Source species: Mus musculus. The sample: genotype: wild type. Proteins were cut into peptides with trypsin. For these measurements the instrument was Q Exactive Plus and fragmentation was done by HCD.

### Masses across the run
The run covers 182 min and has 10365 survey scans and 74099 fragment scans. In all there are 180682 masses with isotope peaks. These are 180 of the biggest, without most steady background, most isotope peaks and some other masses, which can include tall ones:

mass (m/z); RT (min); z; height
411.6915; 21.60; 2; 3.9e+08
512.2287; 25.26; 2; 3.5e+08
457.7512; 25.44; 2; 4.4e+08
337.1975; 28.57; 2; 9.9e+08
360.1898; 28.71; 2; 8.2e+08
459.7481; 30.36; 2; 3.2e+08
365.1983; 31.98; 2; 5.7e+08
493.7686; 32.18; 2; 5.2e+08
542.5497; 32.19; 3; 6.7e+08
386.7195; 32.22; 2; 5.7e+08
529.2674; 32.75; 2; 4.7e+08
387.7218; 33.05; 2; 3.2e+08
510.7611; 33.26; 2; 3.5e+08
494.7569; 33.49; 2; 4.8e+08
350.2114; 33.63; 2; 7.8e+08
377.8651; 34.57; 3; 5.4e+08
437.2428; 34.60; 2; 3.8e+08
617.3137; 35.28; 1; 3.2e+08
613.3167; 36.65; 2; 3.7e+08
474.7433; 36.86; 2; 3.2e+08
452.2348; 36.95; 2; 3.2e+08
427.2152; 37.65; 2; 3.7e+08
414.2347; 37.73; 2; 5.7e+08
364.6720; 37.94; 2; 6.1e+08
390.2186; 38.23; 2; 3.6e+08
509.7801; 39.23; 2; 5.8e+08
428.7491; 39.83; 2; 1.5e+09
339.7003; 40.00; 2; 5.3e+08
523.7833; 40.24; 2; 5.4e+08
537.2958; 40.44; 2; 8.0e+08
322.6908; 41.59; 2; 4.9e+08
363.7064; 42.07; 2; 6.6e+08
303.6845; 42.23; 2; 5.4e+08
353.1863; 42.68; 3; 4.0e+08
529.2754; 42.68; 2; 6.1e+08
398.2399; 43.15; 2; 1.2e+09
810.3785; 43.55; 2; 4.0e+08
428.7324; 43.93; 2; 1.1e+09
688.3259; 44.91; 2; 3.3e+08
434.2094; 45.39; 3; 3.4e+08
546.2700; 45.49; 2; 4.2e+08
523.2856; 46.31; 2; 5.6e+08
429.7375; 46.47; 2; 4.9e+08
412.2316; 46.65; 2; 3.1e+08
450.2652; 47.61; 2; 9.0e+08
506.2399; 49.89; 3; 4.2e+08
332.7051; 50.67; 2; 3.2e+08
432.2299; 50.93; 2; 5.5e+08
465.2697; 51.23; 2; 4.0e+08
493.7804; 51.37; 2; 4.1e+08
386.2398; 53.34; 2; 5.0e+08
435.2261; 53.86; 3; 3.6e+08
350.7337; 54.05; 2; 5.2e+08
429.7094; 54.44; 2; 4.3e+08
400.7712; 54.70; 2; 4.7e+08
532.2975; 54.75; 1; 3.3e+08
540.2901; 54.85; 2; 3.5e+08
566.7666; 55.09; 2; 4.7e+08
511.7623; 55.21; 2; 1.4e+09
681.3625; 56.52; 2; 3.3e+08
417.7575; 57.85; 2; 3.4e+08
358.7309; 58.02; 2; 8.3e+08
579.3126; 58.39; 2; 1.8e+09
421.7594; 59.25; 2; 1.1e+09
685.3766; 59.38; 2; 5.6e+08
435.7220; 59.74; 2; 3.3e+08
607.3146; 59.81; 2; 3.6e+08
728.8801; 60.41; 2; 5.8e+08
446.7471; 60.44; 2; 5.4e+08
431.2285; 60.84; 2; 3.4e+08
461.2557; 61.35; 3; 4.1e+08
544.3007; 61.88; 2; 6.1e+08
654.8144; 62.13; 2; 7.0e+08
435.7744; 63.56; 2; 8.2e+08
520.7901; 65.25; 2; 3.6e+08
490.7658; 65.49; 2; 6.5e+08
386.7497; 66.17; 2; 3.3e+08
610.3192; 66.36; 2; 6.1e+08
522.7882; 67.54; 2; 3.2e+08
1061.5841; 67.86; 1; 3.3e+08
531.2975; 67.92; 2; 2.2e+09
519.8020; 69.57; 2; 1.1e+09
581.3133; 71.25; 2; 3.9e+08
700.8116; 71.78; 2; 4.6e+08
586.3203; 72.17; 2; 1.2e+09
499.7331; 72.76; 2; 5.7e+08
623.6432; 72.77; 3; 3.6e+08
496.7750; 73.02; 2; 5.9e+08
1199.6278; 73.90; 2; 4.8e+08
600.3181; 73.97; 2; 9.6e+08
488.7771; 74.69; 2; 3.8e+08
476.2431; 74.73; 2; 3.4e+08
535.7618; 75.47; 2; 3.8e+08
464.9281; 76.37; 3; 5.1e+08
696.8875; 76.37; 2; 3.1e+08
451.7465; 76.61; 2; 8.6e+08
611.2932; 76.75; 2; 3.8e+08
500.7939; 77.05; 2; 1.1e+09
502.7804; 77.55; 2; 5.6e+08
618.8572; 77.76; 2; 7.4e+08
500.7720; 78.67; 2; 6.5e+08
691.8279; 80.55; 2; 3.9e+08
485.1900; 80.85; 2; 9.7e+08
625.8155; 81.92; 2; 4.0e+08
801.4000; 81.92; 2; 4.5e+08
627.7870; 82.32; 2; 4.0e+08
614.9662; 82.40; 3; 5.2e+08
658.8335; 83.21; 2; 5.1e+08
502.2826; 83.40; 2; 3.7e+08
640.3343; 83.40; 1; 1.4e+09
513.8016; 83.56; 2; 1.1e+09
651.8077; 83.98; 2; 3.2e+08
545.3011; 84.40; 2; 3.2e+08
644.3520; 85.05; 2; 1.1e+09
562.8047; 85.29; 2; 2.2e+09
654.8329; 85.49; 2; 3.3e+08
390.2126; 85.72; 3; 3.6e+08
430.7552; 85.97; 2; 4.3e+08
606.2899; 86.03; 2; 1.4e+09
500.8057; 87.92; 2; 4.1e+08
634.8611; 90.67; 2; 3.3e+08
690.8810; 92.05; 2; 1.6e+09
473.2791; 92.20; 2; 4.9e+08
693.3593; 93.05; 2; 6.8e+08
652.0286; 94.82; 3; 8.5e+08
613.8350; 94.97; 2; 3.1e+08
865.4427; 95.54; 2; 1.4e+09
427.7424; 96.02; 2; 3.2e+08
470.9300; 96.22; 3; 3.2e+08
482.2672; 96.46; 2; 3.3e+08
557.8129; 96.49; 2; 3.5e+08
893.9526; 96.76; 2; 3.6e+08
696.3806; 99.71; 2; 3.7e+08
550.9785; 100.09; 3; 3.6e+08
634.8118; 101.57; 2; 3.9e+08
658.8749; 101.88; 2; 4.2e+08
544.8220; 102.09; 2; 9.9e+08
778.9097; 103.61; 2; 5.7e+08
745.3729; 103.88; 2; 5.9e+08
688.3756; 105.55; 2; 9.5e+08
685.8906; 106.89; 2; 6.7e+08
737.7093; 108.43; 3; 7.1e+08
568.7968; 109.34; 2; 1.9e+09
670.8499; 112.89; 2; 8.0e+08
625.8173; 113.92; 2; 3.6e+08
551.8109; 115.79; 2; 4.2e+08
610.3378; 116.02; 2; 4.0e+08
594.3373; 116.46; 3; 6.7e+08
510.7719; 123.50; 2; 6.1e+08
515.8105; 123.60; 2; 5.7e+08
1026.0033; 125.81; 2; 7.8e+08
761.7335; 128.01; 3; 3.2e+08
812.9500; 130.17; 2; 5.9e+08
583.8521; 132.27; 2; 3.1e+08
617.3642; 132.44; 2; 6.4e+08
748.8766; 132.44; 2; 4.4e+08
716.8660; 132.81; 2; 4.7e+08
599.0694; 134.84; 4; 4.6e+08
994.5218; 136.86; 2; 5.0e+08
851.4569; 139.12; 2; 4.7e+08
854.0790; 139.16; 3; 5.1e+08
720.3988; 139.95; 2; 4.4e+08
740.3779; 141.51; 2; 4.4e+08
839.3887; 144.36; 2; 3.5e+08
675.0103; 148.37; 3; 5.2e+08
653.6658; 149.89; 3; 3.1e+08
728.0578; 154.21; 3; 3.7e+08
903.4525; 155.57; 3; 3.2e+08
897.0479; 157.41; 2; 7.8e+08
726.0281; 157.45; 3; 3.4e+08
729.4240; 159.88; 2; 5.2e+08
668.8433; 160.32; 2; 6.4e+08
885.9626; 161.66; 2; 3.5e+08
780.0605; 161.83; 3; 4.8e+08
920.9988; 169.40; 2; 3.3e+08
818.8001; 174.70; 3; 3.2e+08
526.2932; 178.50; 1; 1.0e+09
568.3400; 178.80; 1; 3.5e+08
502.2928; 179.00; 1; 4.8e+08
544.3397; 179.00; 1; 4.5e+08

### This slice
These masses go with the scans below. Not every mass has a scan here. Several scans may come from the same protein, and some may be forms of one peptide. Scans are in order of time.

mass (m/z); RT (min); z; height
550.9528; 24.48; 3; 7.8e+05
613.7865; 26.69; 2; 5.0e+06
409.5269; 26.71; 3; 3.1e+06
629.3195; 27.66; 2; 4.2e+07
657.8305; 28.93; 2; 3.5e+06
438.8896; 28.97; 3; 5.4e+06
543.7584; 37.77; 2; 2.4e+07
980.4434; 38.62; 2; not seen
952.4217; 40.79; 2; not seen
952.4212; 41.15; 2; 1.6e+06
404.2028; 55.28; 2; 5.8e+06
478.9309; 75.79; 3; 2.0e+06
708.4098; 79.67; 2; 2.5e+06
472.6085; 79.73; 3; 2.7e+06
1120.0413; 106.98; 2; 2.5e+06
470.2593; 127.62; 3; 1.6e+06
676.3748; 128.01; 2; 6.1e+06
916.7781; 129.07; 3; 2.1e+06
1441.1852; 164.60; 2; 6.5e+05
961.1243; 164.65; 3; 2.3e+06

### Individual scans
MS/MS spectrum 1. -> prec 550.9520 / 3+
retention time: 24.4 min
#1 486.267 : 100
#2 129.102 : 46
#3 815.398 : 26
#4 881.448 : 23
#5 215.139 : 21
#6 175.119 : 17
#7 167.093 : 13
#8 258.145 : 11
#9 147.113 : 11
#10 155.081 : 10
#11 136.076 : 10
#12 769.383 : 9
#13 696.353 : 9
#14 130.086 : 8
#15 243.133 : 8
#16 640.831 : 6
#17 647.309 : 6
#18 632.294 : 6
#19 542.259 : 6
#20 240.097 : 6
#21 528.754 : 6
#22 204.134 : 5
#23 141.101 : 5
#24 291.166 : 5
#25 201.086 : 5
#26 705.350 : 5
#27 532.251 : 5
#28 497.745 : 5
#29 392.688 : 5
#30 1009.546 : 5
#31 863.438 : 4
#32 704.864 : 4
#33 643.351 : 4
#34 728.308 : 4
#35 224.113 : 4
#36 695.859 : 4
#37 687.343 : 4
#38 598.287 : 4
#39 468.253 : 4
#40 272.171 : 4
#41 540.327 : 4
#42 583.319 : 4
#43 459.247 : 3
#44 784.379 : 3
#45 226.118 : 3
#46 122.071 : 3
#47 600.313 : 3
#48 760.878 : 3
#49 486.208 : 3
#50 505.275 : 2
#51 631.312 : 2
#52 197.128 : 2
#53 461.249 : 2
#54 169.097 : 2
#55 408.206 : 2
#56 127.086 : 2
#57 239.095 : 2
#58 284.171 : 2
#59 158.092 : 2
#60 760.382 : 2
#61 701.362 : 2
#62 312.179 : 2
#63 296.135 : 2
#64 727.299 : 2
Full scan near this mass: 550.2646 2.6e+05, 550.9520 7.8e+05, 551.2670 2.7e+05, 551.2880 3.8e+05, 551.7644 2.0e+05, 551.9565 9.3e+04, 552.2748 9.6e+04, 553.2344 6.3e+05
Assignments: 147.113 (y(1)); 284.171 (y(2)); 540.327 (y(4)); 881.448 (y(7)); 1009.546 (y(8)); 505.275 (y(8) 2+); 583.319 (y(10) 2+); 640.831 (y(11) 2+); 704.864 (y(12) 2+); 769.383 (y(13) 2+); 243.133 (b(2)); 129.102 (y(1)-H2O); 130.086 (y(1)-NH3); 863.438 (y(7)-H2O); 695.859 (y(12)-H2O 2+); 696.353 (y(12)-NH3 2+); 760.382 (y(13)-H2O 2+); 760.878 (y(13)-NH3 2+); 215.139 (a(2)); 598.287 (int PEDK(+57.02)A)
Call: IEQDGVKPEDK(+57.02)AHK
Confidence: likely
Lower-ranked matches: IEQDGVKPEDKAH(+57.02)K, unlikely
Same sequence; the site is what is uncertain.
Protein: Neuromodulin (Gap43, P06837), if the peptide is right

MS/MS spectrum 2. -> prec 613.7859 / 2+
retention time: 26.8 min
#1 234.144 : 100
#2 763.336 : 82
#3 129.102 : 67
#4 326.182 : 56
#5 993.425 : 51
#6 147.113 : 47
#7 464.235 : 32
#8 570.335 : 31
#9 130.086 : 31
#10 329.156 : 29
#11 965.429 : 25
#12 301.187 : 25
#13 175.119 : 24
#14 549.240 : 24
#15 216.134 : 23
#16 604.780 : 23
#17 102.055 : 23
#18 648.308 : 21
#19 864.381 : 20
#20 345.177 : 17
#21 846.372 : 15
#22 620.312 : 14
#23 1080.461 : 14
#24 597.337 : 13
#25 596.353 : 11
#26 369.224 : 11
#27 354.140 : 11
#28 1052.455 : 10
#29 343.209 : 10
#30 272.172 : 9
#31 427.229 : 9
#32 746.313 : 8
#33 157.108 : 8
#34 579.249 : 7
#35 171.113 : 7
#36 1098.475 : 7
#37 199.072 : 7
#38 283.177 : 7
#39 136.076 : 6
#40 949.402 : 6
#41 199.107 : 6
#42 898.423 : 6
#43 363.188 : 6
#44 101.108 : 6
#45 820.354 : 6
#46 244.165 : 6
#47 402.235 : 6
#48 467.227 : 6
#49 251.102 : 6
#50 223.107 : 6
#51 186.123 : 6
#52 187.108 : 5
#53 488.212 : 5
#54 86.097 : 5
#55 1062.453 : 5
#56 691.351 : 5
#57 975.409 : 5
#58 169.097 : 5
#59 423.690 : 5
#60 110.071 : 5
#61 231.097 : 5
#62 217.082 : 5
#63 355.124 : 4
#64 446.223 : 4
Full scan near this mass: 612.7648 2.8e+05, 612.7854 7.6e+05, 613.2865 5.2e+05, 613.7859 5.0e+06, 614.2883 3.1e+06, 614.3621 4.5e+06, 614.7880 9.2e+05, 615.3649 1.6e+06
Assignments: 147.113 (y(1)); 234.144 (y(2)); 363.188 (y(3)); 464.235 (y(4)); 329.156 (b(3)); 549.240 (b(5)); 648.308 (b(6)); 763.336 (b(7)); 864.381 (b(8)); 993.425 (b(9)); 1080.461 (b(10)); 129.102 (y(1)-H2O); 130.086 (y(1)-NH3); 216.134 (y(2)-H2O); 345.177 (y(3)-H2O); 446.223 (y(4)-H2O); 1052.455 (y(10)-H2O); 746.313 (b(7)-NH3); 846.372 (b(8)-H2O); 423.690 (b(8)-H2O 2+); 975.409 (b(9)-H2O); 488.212 (b(9)-H2O 2+); 1062.453 (b(10)-H2O); 620.312 (a(6)); 965.429 (a(9)); 604.780 (p-H2O 2+); 199.072 (int DT-H2O); 217.082 (int DT); 231.097 (int TE); 101.108 (Imm-K); 102.055 (Imm-E); 136.076 (Imm-Y)
Call: RGDGYVDTESK
Confidence: confident
Protein: Selenoprotein W (Selenow, P63300)

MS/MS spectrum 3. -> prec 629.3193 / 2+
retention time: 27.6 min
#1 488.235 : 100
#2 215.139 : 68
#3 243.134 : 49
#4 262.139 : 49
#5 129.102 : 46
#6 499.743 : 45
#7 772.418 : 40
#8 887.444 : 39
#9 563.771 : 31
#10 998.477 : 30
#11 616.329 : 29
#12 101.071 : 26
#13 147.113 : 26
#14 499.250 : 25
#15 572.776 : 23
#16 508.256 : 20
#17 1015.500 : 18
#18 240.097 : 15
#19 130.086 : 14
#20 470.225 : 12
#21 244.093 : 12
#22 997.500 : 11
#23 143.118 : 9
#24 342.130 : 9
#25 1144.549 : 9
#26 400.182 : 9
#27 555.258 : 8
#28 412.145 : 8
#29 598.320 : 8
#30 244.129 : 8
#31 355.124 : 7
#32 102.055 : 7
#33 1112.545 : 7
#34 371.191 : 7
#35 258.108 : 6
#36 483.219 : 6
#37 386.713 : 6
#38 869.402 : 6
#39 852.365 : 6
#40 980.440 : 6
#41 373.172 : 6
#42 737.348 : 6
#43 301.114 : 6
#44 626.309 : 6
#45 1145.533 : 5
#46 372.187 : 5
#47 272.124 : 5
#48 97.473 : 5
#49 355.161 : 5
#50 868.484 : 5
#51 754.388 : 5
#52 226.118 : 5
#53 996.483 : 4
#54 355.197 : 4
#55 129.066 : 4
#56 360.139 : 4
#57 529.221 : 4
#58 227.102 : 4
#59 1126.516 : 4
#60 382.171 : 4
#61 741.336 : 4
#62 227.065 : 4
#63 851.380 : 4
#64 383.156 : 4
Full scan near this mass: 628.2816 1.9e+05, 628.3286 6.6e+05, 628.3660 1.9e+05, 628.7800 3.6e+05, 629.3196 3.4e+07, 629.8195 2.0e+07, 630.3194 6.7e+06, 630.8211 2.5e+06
Assignments: 147.113 (y(1)); 262.139 (y(2)); 488.235 (y(4)); 616.329 (y(5)); 772.418 (y(7)); 386.713 (y(7) 2+); 887.444 (y(8)); 1015.500 (y(9)); 508.256 (y(9) 2+); 1144.549 (y(10)); 572.776 (y(10) 2+); 243.134 (b(2)); 371.191 (b(3)); 129.102 (y(1)-H2O); 130.086 (y(1)-NH3); 244.129 (y(2)-H2O); 373.172 (y(3)-H2O); 470.225 (y(4)-H2O); 598.320 (y(5)-H2O); 997.500 (y(9)-H2O); 998.477 (y(9)-NH3); 499.250 (y(9)-H2O 2+); 499.743 (y(9)-NH3 2+); 563.771 (y(10)-H2O 2+); 215.139 (a(2)); 227.102 (int PE); 240.097 (int EQ-H2O); 244.093 (int QD); 258.108 (int EQ); 272.124 (int DGV); 301.114 (int QDG); 342.130 (int PED); 355.197 (int KPE); 400.182 (int QDGV); 101.071 (Imm-Q); 102.055 (Imm-E)
Call: IEQDGVKPEDK
Confidence: confident
Protein: Neuromodulin (Gap43, P06837)

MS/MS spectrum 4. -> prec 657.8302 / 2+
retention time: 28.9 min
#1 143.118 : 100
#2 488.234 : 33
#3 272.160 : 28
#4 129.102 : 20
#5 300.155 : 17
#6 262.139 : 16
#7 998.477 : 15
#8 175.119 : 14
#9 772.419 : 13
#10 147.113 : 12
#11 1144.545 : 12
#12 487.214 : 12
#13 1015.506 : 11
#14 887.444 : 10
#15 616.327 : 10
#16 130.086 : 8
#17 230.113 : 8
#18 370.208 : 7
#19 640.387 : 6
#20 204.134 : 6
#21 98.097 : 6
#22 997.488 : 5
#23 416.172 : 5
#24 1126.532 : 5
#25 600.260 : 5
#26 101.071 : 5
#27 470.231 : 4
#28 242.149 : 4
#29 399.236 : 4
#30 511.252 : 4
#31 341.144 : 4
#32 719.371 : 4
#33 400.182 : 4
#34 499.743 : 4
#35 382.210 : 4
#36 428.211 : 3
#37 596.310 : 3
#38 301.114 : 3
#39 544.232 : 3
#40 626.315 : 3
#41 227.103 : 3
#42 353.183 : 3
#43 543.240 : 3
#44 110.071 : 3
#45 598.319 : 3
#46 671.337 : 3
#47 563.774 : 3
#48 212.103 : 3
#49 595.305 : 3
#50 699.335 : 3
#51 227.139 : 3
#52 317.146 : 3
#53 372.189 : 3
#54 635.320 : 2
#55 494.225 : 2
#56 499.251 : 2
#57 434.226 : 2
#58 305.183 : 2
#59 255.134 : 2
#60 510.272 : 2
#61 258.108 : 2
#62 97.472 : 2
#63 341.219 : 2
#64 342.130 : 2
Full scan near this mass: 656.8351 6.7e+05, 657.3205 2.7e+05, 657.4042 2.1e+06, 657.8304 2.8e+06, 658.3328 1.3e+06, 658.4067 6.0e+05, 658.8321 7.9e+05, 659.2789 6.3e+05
Compared with scan 3, the neutral mass is about 57.02 Da heavier. Recurring here: that scan's y(1), y(2), y(4), y(5), y(7), y(8), y(9) and y(10). Moved by the same mass: that scan's b(2) to 300.155, b(3) to 428.211.
Assignments: 147.113 (y(1)); 262.139 (y(2)); 488.234 (y(4)); 616.327 (y(5)); 772.419 (y(7)); 887.444 (y(8)); 1015.506 (y(9)); 1144.545 (y(10)); 300.155 (b(2)); 428.211 (b(3)); 543.240 (b(4)); 600.260 (b(5)); 699.335 (b(6)); 129.102 (y(1)-H2O); 130.086 (y(1)-NH3); 598.319 (y(5)-H2O); 997.488 (y(9)-H2O); 998.477 (y(9)-NH3); 499.251 (y(9)-H2O 2+); 499.743 (y(9)-NH3 2+); 1126.532 (y(10)-H2O); 563.774 (y(10)-H2O 2+); 143.118 (a(1)); 272.160 (a(2)); 671.337 (a(6)); 227.103 (int PE); 230.113 (int EQ-CO); 258.108 (int EQ); 301.114 (int QDG); 342.130 (int PED); 400.182 (int QDGV); 101.071 (Imm-Q)
Call: (+57.02)-IEQDGVKPEDK
Confidence: probable
Protein: Neuromodulin (Gap43, P06837)

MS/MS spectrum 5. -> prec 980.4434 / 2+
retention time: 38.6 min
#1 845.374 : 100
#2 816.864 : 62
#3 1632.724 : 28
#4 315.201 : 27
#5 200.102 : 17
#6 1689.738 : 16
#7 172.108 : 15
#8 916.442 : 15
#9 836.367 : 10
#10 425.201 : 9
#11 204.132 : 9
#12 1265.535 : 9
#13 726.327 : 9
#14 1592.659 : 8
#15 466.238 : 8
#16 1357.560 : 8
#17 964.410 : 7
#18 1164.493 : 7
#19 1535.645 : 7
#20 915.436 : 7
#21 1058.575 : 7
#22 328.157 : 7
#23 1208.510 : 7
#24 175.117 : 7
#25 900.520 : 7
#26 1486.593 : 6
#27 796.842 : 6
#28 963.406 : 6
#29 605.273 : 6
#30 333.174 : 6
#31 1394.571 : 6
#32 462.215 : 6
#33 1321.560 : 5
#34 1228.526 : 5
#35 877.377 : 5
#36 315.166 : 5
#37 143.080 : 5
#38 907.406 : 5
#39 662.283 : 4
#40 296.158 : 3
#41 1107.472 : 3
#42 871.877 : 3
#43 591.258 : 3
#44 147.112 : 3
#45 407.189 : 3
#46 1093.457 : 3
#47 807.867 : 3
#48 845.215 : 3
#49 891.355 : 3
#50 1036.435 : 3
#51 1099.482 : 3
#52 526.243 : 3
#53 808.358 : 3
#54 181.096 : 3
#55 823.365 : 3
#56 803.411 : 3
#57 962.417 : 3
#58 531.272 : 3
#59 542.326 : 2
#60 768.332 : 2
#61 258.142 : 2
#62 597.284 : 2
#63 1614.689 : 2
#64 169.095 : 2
Assignments: 147.112 (y(1)); 333.174 (y(2)); 462.215 (y(3)); 591.258 (y(4)); 877.377 (y(7)); 964.410 (y(8)); 1093.457 (y(9)); 1164.493 (y(10)); 1265.535 (y(11)); 1394.571 (y(12)); 1592.659 (y(14)); 796.842 (y(14) 2+); 1689.738 (y(15)); 845.374 (y(15) 2+); 143.080 (b(2)); 315.166 (y(2)-H2O); 836.367 (y(15)-H2O 2+); 296.158 (int PPT); 425.201 (int PPTE); 526.243 (int PPTET); 597.284 (int PPTETA)
Call: AAQPPTETAESSQAEEE(+57.02)K
Confidence: possible
Lower-ranked matches: AAQPPTETAESSQAEEEK(+57.02), unlikely
Same sequence; the site is what is uncertain.
Protein: Neuromodulin (Gap43, P06837), if the peptide is right

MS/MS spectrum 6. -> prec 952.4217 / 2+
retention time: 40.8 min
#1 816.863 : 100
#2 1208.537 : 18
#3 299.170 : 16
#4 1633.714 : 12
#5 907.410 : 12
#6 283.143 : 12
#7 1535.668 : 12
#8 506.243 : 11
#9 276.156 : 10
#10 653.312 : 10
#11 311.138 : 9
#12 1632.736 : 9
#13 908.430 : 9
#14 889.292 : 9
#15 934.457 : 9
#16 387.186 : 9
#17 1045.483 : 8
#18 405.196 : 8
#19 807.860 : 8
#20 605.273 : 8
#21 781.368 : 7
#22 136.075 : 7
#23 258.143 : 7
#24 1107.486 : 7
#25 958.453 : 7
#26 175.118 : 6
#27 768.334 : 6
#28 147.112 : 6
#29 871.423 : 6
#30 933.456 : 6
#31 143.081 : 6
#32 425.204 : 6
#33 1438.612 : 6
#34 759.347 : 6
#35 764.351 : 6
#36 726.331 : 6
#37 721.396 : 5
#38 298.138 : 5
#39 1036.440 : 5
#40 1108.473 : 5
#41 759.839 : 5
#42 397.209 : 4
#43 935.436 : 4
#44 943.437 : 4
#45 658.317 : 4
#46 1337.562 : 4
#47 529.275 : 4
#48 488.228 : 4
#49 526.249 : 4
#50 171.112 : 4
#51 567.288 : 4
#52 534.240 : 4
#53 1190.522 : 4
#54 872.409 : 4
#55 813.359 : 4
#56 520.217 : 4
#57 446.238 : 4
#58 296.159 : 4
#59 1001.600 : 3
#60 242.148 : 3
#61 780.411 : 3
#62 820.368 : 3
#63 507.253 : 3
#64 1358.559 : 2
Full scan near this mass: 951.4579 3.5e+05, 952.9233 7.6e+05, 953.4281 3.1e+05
Assignments: 147.112 (y(1)); 276.156 (y(2)); 405.196 (y(3)); 534.240 (y(4)); 605.273 (y(5)); 820.368 (y(7)); 907.410 (y(8)); 1036.440 (y(9)); 1107.486 (y(10)); 1208.537 (y(11)); 1337.562 (y(12)); 1438.612 (y(13)); 1535.668 (y(14)); 768.334 (y(14) 2+); 1632.736 (y(15)); 816.863 (y(15) 2+); 143.081 (b(2)); 567.288 (b(6)); 258.143 (y(2)-H2O); 387.186 (y(3)-H2O); 1190.522 (y(11)-H2O); 759.347 (y(14)-H2O 2+); 759.839 (y(14)-NH3 2+); 807.860 (y(15)-H2O 2+); 943.437 (p-H2O 2+); 296.159 (int PPT); 298.138 (int AQ(+0.98)P); 425.204 (int Q(+0.98)PPT); 526.249 (int PPTET)
Call: AAQ(+0.98)PPTETAESSQAEEEK
Confidence: probable
Lower-ranked matches: AAQPPTETAESSQAEEEK via the M+1 peak, unlikely
Deamidation and a 13C precursor both add about 1 Da.
Protein: Neuromodulin (Gap43, P06837)

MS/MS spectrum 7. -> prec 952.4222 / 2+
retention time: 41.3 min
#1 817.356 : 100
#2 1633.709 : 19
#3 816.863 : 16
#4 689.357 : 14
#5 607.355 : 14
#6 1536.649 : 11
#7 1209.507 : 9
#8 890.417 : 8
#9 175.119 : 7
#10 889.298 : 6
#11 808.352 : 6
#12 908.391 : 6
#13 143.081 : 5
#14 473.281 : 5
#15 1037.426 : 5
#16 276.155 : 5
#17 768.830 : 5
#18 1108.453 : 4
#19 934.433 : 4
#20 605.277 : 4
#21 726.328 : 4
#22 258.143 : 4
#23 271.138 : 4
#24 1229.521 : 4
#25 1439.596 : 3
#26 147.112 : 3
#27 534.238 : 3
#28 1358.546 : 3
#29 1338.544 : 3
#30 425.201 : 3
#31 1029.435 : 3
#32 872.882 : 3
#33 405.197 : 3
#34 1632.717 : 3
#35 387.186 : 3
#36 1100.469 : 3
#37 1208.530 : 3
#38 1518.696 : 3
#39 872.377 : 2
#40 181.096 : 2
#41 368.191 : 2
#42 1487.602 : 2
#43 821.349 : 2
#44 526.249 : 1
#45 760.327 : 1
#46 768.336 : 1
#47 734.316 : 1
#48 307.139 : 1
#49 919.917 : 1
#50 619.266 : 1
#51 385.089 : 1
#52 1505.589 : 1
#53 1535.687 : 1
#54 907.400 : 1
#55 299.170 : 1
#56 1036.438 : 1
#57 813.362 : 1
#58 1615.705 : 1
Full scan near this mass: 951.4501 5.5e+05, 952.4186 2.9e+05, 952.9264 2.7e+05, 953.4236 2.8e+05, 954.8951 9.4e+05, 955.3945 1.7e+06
The same precursor as scan 6. A modification may sit on another residue here, which would move the fragments between the two sites. Recurring here: scan 6's b(2), y(1), y(2), y(3), y(4) and y(5).
Assignments: 147.112 (y(1)); 276.155 (y(2)); 405.197 (y(3)); 534.238 (y(4)); 605.277 (y(5)); 734.316 (y(6)); 821.349 (y(7)); 908.391 (y(8)); 1037.426 (y(9)); 1108.453 (y(10)); 1209.507 (y(11)); 1338.544 (y(12)); 1439.596 (y(13)); 1536.649 (y(14)); 768.830 (y(14) 2+); 1633.709 (y(15)); 817.356 (y(15) 2+); 143.081 (b(2)); 271.138 (b(3)); 368.191 (b(4)); 258.143 (y(2)-H2O); 387.186 (y(3)-H2O); 760.327 (y(14)-NH3 2+); 1615.705 (y(15)-H2O); 808.352 (y(15)-H2O 2+); 872.377 (y(16)-H2O 2+); 872.882 (y(16)-NH3 2+); 425.201 (int PPTE); 526.249 (int PPTET)
Call: AAQPPTETAESSQ(+0.98)AEEEK
Confidence: confident
Protein: Neuromodulin (Gap43, P06837)

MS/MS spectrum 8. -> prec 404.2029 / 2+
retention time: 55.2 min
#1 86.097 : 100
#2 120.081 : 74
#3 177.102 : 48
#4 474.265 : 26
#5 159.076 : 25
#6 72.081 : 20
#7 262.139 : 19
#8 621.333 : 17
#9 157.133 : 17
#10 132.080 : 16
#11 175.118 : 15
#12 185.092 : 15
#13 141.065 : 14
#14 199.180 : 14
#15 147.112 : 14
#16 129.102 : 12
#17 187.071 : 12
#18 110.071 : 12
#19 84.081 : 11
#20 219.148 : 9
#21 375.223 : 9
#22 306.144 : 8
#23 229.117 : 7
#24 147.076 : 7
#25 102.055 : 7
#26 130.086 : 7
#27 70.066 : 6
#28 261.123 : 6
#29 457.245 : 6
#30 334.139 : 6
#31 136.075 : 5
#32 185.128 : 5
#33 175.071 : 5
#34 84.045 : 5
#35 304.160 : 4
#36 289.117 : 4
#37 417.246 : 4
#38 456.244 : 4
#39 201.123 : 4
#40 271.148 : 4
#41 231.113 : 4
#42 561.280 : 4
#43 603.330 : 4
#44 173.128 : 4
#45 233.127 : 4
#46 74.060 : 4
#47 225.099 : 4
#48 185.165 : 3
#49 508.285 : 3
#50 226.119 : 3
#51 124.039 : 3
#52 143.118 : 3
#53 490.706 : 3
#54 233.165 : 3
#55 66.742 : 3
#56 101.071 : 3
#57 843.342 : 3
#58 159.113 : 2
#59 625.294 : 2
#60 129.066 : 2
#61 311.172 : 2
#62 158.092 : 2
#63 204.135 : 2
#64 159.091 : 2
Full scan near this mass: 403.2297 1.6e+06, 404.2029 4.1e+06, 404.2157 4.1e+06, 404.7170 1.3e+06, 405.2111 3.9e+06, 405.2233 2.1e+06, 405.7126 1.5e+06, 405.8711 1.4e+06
Assignments: 175.118 (y(1)); 304.160 (y(2)); 417.246 (y(3)); 474.265 (y(4)); 621.333 (y(5)); 311.172 (y(5) 2+); 187.071 (b(2)); 334.139 (b(3)); 158.092 (y(1)-NH3); 457.245 (y(4)-NH3); 603.330 (y(5)-H2O); 159.076 (a(2)); 306.144 (a(3)); 84.045 (Imm-E-H2O); 86.097 (Imm-L/I); 102.055 (Imm-E); 120.081 (Imm-F)
Call: GEFGLER
Confidence: confident
Protein: Thymidylate kinase (Dtymk, P97930)

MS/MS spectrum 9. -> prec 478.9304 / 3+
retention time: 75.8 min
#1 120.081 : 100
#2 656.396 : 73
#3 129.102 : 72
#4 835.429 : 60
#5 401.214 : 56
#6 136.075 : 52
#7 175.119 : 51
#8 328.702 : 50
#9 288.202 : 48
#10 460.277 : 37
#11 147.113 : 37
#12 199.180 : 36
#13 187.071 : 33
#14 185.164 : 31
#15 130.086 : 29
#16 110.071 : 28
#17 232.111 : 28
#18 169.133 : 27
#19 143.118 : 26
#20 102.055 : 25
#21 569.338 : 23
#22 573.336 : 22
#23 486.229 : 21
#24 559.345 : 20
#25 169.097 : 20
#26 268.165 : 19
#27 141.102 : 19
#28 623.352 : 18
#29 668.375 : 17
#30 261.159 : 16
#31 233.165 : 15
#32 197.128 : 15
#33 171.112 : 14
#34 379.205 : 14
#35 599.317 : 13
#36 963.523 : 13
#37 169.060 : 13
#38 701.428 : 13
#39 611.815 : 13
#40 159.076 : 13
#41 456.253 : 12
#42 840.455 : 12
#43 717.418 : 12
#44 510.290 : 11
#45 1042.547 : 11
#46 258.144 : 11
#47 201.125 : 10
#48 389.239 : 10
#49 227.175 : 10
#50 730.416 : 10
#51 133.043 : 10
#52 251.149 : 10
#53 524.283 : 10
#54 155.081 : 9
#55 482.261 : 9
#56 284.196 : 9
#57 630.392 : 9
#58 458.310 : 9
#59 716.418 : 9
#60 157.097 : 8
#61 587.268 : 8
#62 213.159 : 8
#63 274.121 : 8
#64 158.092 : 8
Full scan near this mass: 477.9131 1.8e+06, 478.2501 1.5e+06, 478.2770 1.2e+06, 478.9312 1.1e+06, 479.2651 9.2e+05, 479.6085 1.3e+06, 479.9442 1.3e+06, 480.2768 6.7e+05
Assignments: 175.119 (y(1)); 524.283 (y(4)); 623.352 (y(5)); 835.429 (y(7)); 963.523 (y(8)); 482.261 (y(8) 2+); 611.815 (y(10) 2+); 213.159 (b(2)); 456.253 (b(8) 2+); 158.092 (y(1)-NH3); 185.164 (a(2)); 133.043 (Imm-C(cam)); 136.075 (Imm-Y)
Call: VLC(+57.02)VKPDVSVYR
Confidence: confident
Protein: Adaptin ear-binding coat-associated protein 1 (Necap1, Q9CR95)

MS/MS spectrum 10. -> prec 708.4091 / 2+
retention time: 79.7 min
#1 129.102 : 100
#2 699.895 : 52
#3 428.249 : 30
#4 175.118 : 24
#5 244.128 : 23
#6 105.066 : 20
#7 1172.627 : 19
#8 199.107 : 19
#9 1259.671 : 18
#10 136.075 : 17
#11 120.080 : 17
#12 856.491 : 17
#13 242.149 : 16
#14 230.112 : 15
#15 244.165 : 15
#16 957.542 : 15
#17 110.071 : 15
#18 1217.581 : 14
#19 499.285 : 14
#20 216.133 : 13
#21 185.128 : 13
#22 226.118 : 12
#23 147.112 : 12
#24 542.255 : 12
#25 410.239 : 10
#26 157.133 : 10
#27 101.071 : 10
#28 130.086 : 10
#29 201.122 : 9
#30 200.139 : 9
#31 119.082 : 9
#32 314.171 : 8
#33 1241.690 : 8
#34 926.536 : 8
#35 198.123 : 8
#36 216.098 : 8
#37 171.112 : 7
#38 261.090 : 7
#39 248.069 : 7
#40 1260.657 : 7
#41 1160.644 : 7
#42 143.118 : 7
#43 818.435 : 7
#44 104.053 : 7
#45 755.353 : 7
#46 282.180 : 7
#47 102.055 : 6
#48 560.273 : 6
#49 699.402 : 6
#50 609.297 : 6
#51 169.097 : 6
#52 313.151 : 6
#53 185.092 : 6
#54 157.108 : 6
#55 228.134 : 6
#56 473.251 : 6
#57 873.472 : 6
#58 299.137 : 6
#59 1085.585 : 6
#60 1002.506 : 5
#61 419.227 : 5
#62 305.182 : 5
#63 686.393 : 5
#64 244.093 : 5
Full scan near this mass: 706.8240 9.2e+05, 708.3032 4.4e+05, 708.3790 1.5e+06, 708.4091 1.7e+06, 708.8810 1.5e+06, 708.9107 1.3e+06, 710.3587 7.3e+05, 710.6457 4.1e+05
Assignments: 175.118 (y(1)); 1160.644 (y(10)); 926.536 (b(8)); 1241.690 (b(11)); 157.108 (y(1)-H2O); 473.251 (y(4)-NH3); 560.273 (y(5)-NH3); 699.402 (p-H2O 2+); 699.895 (p-NH3 2+); 101.071 (Imm-Q); 120.080 (Imm-F)
Call: RVTQILQSPAFR
Confidence: probable
Protein: Gamma-adducin (Add3, Q9QYB5)

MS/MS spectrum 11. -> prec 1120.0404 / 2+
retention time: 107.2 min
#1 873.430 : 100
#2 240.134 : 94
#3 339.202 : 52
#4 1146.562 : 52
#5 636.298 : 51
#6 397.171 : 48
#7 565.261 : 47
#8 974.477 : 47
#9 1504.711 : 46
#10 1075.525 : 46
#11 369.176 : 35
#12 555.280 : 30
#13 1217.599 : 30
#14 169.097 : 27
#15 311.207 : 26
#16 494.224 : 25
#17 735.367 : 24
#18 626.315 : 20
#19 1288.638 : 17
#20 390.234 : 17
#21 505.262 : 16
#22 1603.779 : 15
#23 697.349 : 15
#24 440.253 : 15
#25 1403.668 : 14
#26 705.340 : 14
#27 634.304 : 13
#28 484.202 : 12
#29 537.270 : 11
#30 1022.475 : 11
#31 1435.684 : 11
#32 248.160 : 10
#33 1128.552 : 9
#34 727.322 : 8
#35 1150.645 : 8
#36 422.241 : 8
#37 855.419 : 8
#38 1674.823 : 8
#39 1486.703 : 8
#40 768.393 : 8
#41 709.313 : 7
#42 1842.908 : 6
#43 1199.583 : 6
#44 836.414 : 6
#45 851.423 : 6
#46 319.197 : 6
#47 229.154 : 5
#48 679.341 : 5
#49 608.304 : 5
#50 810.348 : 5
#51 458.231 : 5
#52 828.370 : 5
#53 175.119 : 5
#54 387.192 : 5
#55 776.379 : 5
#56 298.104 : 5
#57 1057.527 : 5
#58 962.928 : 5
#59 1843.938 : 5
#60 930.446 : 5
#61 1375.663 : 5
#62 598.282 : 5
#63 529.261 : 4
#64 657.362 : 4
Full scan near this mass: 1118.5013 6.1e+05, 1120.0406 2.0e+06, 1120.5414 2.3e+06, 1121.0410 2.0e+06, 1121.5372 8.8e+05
Assignments: 248.160 (y(2)); 319.197 (y(3)); 390.234 (y(4)); 505.262 (y(5)); 634.304 (y(6)); 705.340 (y(7)); 776.379 (y(8)); 873.430 (y(9)); 974.477 (y(10)); 1075.525 (y(11)); 1146.562 (y(12)); 1217.599 (y(13)); 1288.638 (y(14)); 1403.668 (y(15)); 1504.711 (y(16)); 1603.779 (y(17)); 1674.823 (y(18)); 1842.908 (y(20)); 298.104 (b(3)); 397.171 (b(4)); 494.224 (b(5)); 565.261 (b(6)); 636.298 (b(7)); 735.367 (b(8)); 836.414 (b(9)); 1022.475 (b(11)); 855.419 (y(9)-H2O); 1128.552 (y(12)-H2O); 1199.583 (y(13)-H2O); 1486.703 (y(16)-H2O); 369.176 (a(4)); 608.304 (a(7)); 169.097 (int PA); 240.134 (int PAA); 339.202 (int VPAA); 440.253 (int PAAVT); 484.202 (int PAAED); 555.280 (int PAAVTD)
Call: (-17.03)-QADVPAAVTDAAATTPAAEDAATK
Confidence: confident
Protein: Neuromodulin (Gap43, P06837)

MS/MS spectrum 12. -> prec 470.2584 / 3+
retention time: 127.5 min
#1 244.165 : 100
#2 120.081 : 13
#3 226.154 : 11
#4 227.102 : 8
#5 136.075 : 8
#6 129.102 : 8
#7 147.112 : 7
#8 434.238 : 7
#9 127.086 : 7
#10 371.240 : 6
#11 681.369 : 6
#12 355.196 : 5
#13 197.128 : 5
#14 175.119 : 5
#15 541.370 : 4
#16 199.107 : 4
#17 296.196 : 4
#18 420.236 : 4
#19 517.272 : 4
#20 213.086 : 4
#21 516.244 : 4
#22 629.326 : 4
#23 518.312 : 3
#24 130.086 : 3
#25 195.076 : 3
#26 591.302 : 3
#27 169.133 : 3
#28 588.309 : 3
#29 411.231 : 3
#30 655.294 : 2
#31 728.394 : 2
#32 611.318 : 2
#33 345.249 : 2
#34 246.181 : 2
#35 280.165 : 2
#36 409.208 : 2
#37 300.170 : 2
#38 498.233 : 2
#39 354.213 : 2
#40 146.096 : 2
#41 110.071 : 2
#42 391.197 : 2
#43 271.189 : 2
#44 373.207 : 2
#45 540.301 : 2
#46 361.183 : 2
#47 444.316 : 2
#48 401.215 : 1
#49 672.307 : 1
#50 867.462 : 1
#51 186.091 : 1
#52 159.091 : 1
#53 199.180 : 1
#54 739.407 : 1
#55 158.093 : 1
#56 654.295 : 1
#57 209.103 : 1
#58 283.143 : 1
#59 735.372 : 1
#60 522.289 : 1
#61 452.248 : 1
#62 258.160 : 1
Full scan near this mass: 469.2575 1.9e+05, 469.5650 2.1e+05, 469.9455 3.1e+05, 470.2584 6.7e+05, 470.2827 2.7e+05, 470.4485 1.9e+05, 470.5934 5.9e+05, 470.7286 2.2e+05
Assignments: 175.119 (y(1)); 371.240 (y(3)); 518.312 (y(4)); 681.369 (y(5)); 516.244 (b(4)); 629.326 (b(5)); 728.394 (b(6)); 158.093 (y(1)-NH3); 354.213 (y(3)-NH3); 498.233 (b(4)-H2O); 611.318 (b(5)-H2O); 127.086 (a(1)); 120.081 (Imm-F); 136.075 (Imm-Y)
Call: (+57.02)-PPYTIVYFPVR
Confidence: likely
Protein: Glutathione S-transferase P 1 (Gstp1, P19157), if the peptide is right

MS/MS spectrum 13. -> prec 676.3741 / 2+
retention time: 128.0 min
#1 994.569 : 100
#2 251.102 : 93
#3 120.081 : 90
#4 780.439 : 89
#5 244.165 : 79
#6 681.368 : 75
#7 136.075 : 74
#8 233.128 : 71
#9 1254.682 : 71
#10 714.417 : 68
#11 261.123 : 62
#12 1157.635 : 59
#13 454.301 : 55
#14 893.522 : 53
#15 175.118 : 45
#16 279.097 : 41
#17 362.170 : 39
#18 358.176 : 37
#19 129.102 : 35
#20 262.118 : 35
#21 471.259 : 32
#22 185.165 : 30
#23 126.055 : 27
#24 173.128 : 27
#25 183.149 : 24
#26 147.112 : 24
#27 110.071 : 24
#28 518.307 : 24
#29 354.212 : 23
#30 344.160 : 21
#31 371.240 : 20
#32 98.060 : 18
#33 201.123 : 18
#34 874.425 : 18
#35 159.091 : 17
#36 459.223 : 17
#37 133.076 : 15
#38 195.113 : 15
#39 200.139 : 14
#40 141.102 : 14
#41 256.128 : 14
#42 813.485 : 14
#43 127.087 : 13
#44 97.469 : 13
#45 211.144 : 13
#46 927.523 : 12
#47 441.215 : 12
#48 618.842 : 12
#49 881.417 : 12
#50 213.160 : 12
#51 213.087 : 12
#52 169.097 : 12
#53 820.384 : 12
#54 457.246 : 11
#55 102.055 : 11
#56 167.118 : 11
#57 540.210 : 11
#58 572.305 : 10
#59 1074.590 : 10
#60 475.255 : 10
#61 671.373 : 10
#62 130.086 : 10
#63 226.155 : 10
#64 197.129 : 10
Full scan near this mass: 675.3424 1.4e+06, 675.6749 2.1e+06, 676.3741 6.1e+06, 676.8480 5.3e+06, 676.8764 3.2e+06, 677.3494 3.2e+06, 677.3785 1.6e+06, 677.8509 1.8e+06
Assignments: 175.118 (y(1)); 371.240 (y(3)); 518.307 (y(4)); 681.368 (y(5)); 780.439 (y(6)); 893.522 (y(7)); 994.569 (y(8)); 1157.635 (y(9)); 1254.682 (y(10)); 195.113 (b(2)); 358.176 (b(3)); 459.223 (b(4)); 572.305 (b(5)); 671.373 (b(6)); 354.212 (y(3)-NH3); 618.842 (y(10)-H2O 2+); 441.215 (b(4)-H2O); 167.118 (a(2)); 185.165 (int IV-CO); 197.129 (int PV); 213.160 (int IV); 233.128 (int PY-CO); 261.123 (int PY); 344.160 (int PYT-H2O); 362.170 (int PYT); 475.255 (int PYTI); 120.081 (Imm-F); 136.075 (Imm-Y)
Call: PPYTIVYFPVR
Confidence: confident
Protein: Glutathione S-transferase P 1 (Gstp1, P19157)
Further peaks fit a co-eluting peptide: DYFNVPYPLPK [z=2] - 147.112 (y(1)); 244.165 (y(2)); 279.097 (b(2)); 454.301 (y(4)); 540.210 (b(4)); 714.417 (y(6)); 813.485 (y(7)); 927.523 (y(8)); 1074.590 (y(9))

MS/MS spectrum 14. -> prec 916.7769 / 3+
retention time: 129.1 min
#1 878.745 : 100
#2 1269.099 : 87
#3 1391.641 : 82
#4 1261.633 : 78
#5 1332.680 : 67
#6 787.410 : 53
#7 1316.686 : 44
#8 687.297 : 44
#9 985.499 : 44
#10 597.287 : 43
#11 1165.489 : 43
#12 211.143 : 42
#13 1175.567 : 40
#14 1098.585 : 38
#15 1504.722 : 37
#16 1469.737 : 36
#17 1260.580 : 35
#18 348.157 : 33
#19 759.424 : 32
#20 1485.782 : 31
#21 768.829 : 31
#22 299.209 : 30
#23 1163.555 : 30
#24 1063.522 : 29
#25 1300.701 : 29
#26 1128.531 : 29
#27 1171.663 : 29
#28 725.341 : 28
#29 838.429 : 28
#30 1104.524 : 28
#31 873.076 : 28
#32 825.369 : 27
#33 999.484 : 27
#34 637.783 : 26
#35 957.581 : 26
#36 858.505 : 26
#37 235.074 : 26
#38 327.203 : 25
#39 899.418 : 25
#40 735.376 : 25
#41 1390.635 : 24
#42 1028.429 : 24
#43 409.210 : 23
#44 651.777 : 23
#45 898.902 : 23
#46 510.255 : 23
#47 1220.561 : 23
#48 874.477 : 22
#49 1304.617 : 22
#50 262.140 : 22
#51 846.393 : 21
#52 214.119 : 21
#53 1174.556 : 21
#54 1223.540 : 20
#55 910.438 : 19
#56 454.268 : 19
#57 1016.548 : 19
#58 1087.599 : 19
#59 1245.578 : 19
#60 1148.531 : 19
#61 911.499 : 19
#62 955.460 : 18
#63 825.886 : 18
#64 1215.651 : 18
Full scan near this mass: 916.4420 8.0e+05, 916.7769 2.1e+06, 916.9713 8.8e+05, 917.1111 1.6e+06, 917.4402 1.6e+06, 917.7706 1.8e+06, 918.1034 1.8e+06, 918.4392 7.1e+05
Assignments: 262.140 (y(2)); 409.210 (y(3)); 510.255 (y(4)); 597.287 (y(5)); 725.341 (y(6)); 838.429 (y(7)); 985.499 (y(8)); 1098.585 (y(9)); 1261.633 (y(10)); 1332.680 (y(11)); 1469.737 (y(12)); 735.376 (y(12) 2+); 1220.561 (y(20) 2+); 1269.099 (y(21) 2+); 846.393 (y(21) 3+); 878.745 (y(22) 3+); 211.143 (b(2)); 825.369 (b(14) 2+); 955.460 (b(16) 2+); 1260.580 (b(11)-H2O); 910.438 (p-H2O 3+)
Call: IPPDC(+57.02)TTELNHHAYLFLQSTFDK via the M+1 peak
Confidence: confident
Protein: Mitochondrial Rho GTPase 1 (Rhot1, Q8BG51)

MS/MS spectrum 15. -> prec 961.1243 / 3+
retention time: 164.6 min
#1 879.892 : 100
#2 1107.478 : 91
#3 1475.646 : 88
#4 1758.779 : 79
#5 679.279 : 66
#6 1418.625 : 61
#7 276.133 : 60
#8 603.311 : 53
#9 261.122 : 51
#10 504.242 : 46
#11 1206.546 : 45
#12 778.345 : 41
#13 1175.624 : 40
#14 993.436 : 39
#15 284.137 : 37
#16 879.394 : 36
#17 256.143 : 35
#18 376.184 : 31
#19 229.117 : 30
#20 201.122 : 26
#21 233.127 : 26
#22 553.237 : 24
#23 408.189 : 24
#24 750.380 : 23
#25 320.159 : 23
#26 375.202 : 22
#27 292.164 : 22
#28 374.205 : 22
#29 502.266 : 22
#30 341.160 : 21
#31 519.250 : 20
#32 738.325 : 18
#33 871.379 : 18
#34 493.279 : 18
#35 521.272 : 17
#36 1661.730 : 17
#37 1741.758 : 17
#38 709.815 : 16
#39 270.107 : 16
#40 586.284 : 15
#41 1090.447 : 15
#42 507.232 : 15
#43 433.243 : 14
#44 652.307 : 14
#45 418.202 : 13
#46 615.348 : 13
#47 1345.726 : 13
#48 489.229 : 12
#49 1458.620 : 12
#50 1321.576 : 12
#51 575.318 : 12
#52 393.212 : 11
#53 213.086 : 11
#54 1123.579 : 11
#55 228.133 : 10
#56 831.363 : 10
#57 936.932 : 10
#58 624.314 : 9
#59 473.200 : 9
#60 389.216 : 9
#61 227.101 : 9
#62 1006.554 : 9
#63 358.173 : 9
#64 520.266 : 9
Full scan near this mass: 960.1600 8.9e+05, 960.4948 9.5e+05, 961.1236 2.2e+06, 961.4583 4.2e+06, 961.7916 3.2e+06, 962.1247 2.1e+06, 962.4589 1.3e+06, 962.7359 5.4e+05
Assignments: 418.202 (y(3)); 519.250 (y(4)); 679.279 (y(5)); 778.345 (y(6)); 879.394 (y(7)); 993.436 (y(8)); 1107.478 (y(9)); 1206.546 (y(10)); 1321.576 (y(11)); 1418.625 (y(12)); 709.815 (y(12) 2+); 1475.646 (y(13)); 738.325 (y(13) 2+); 1661.730 (y(14)); 831.363 (y(14) 2+); 1758.779 (y(15)); 879.892 (y(15) 2+); 229.117 (b(2)); 376.184 (b(3)); 504.242 (b(4)); 603.311 (b(5)); 750.380 (b(6)); 1123.579 (b(9)); 1090.447 (y(9)-NH3); 1458.620 (y(13)-NH3); 1741.758 (y(15)-NH3); 871.379 (y(15)-NH3 2+); 358.173 (b(3)-H2O); 586.284 (b(5)-NH3); 201.122 (a(2)); 575.318 (a(5)); 213.086 (int PD); 228.133 (int QV); 233.127 (int PY-CO); 256.143 (int PW-CO); 261.122 (int PY); 270.107 (int GPD); 276.133 (int FQ); 284.137 (int PW); 341.160 (int PWG); 374.205 (int PYI); 375.202 (int FQV); 389.216 (int LFQ); 408.189 (int FPY); 521.272 (int FPYI); 553.237 (int PWGPD); 652.307 (int PWGPDV)
Call: DLFQVFPYIPWGPDVNNTVC(+57.02)TNER
Confidence: confident
Protein: Mitochondrial Rho GTPase 1 (Rhot1, Q8BG51)

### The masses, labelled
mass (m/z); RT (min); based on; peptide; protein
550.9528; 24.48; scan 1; IEQDGVKPEDK(+57.02)AHK (uncertain); Gap43, if the peptide is right
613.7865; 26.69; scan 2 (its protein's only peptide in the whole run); RGDGYVDTESK; Selenow (rests on one peptide)
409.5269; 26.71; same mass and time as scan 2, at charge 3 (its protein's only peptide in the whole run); RGDGYVDTESK; Selenow (rests on one peptide)
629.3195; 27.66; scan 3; IEQDGVKPEDK; Gap43
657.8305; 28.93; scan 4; (+57.02)-IEQDGVKPEDK; Gap43
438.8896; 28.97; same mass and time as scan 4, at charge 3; (+57.02)-IEQDGVKPEDK; Gap43
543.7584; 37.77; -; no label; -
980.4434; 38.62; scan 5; AAQPPTETAESSQAEEE(+57.02)K (only a guess); Gap43, if the peptide is right
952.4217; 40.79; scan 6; AAQ(+0.98)PPTETAESSQAEEEK; Gap43
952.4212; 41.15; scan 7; AAQPPTETAESSQ(+0.98)AEEEK; Gap43
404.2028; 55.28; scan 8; GEFGLER; Dtymk
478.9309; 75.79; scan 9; VLC(+57.02)VKPDVSVYR; Necap1
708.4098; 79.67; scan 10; RVTQILQSPAFR; Add3
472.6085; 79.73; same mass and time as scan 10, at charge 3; RVTQILQSPAFR; Add3
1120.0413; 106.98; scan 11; (-17.03)-QADVPAAVTDAAATTPAAEDAATK; Gap43
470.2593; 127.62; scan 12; (+57.02)-PPYTIVYFPVR (uncertain); Gstp1, if the peptide is right
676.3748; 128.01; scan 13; PPYTIVYFPVR; Gstp1
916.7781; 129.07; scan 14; IPPDC(+57.02)TTELNHHAYLFLQSTFDK via the M+1 peak; Rhot1
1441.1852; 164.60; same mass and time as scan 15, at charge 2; DLFQVFPYIPWGPDVNNTVC(+57.02)TNER; Rhot1
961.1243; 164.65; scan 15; DLFQVFPYIPWGPDVNNTVC(+57.02)TNER; Rhot1

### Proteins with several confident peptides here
- Scans 3, 4, 6, 7 and 11: 3 peptides of Neuromodulin (Gap43, P06837). These scans cover residues 20-30 and 158-199 of its 227 residues. Scans 1 and 5 may belong here too.
- Scans 14 and 15: 2 peptides of Mitochondrial Rho GTPase 1 (Rhot1, Q8BG51). These scans cover residues 306-328 and 344-367 of its 631 residues.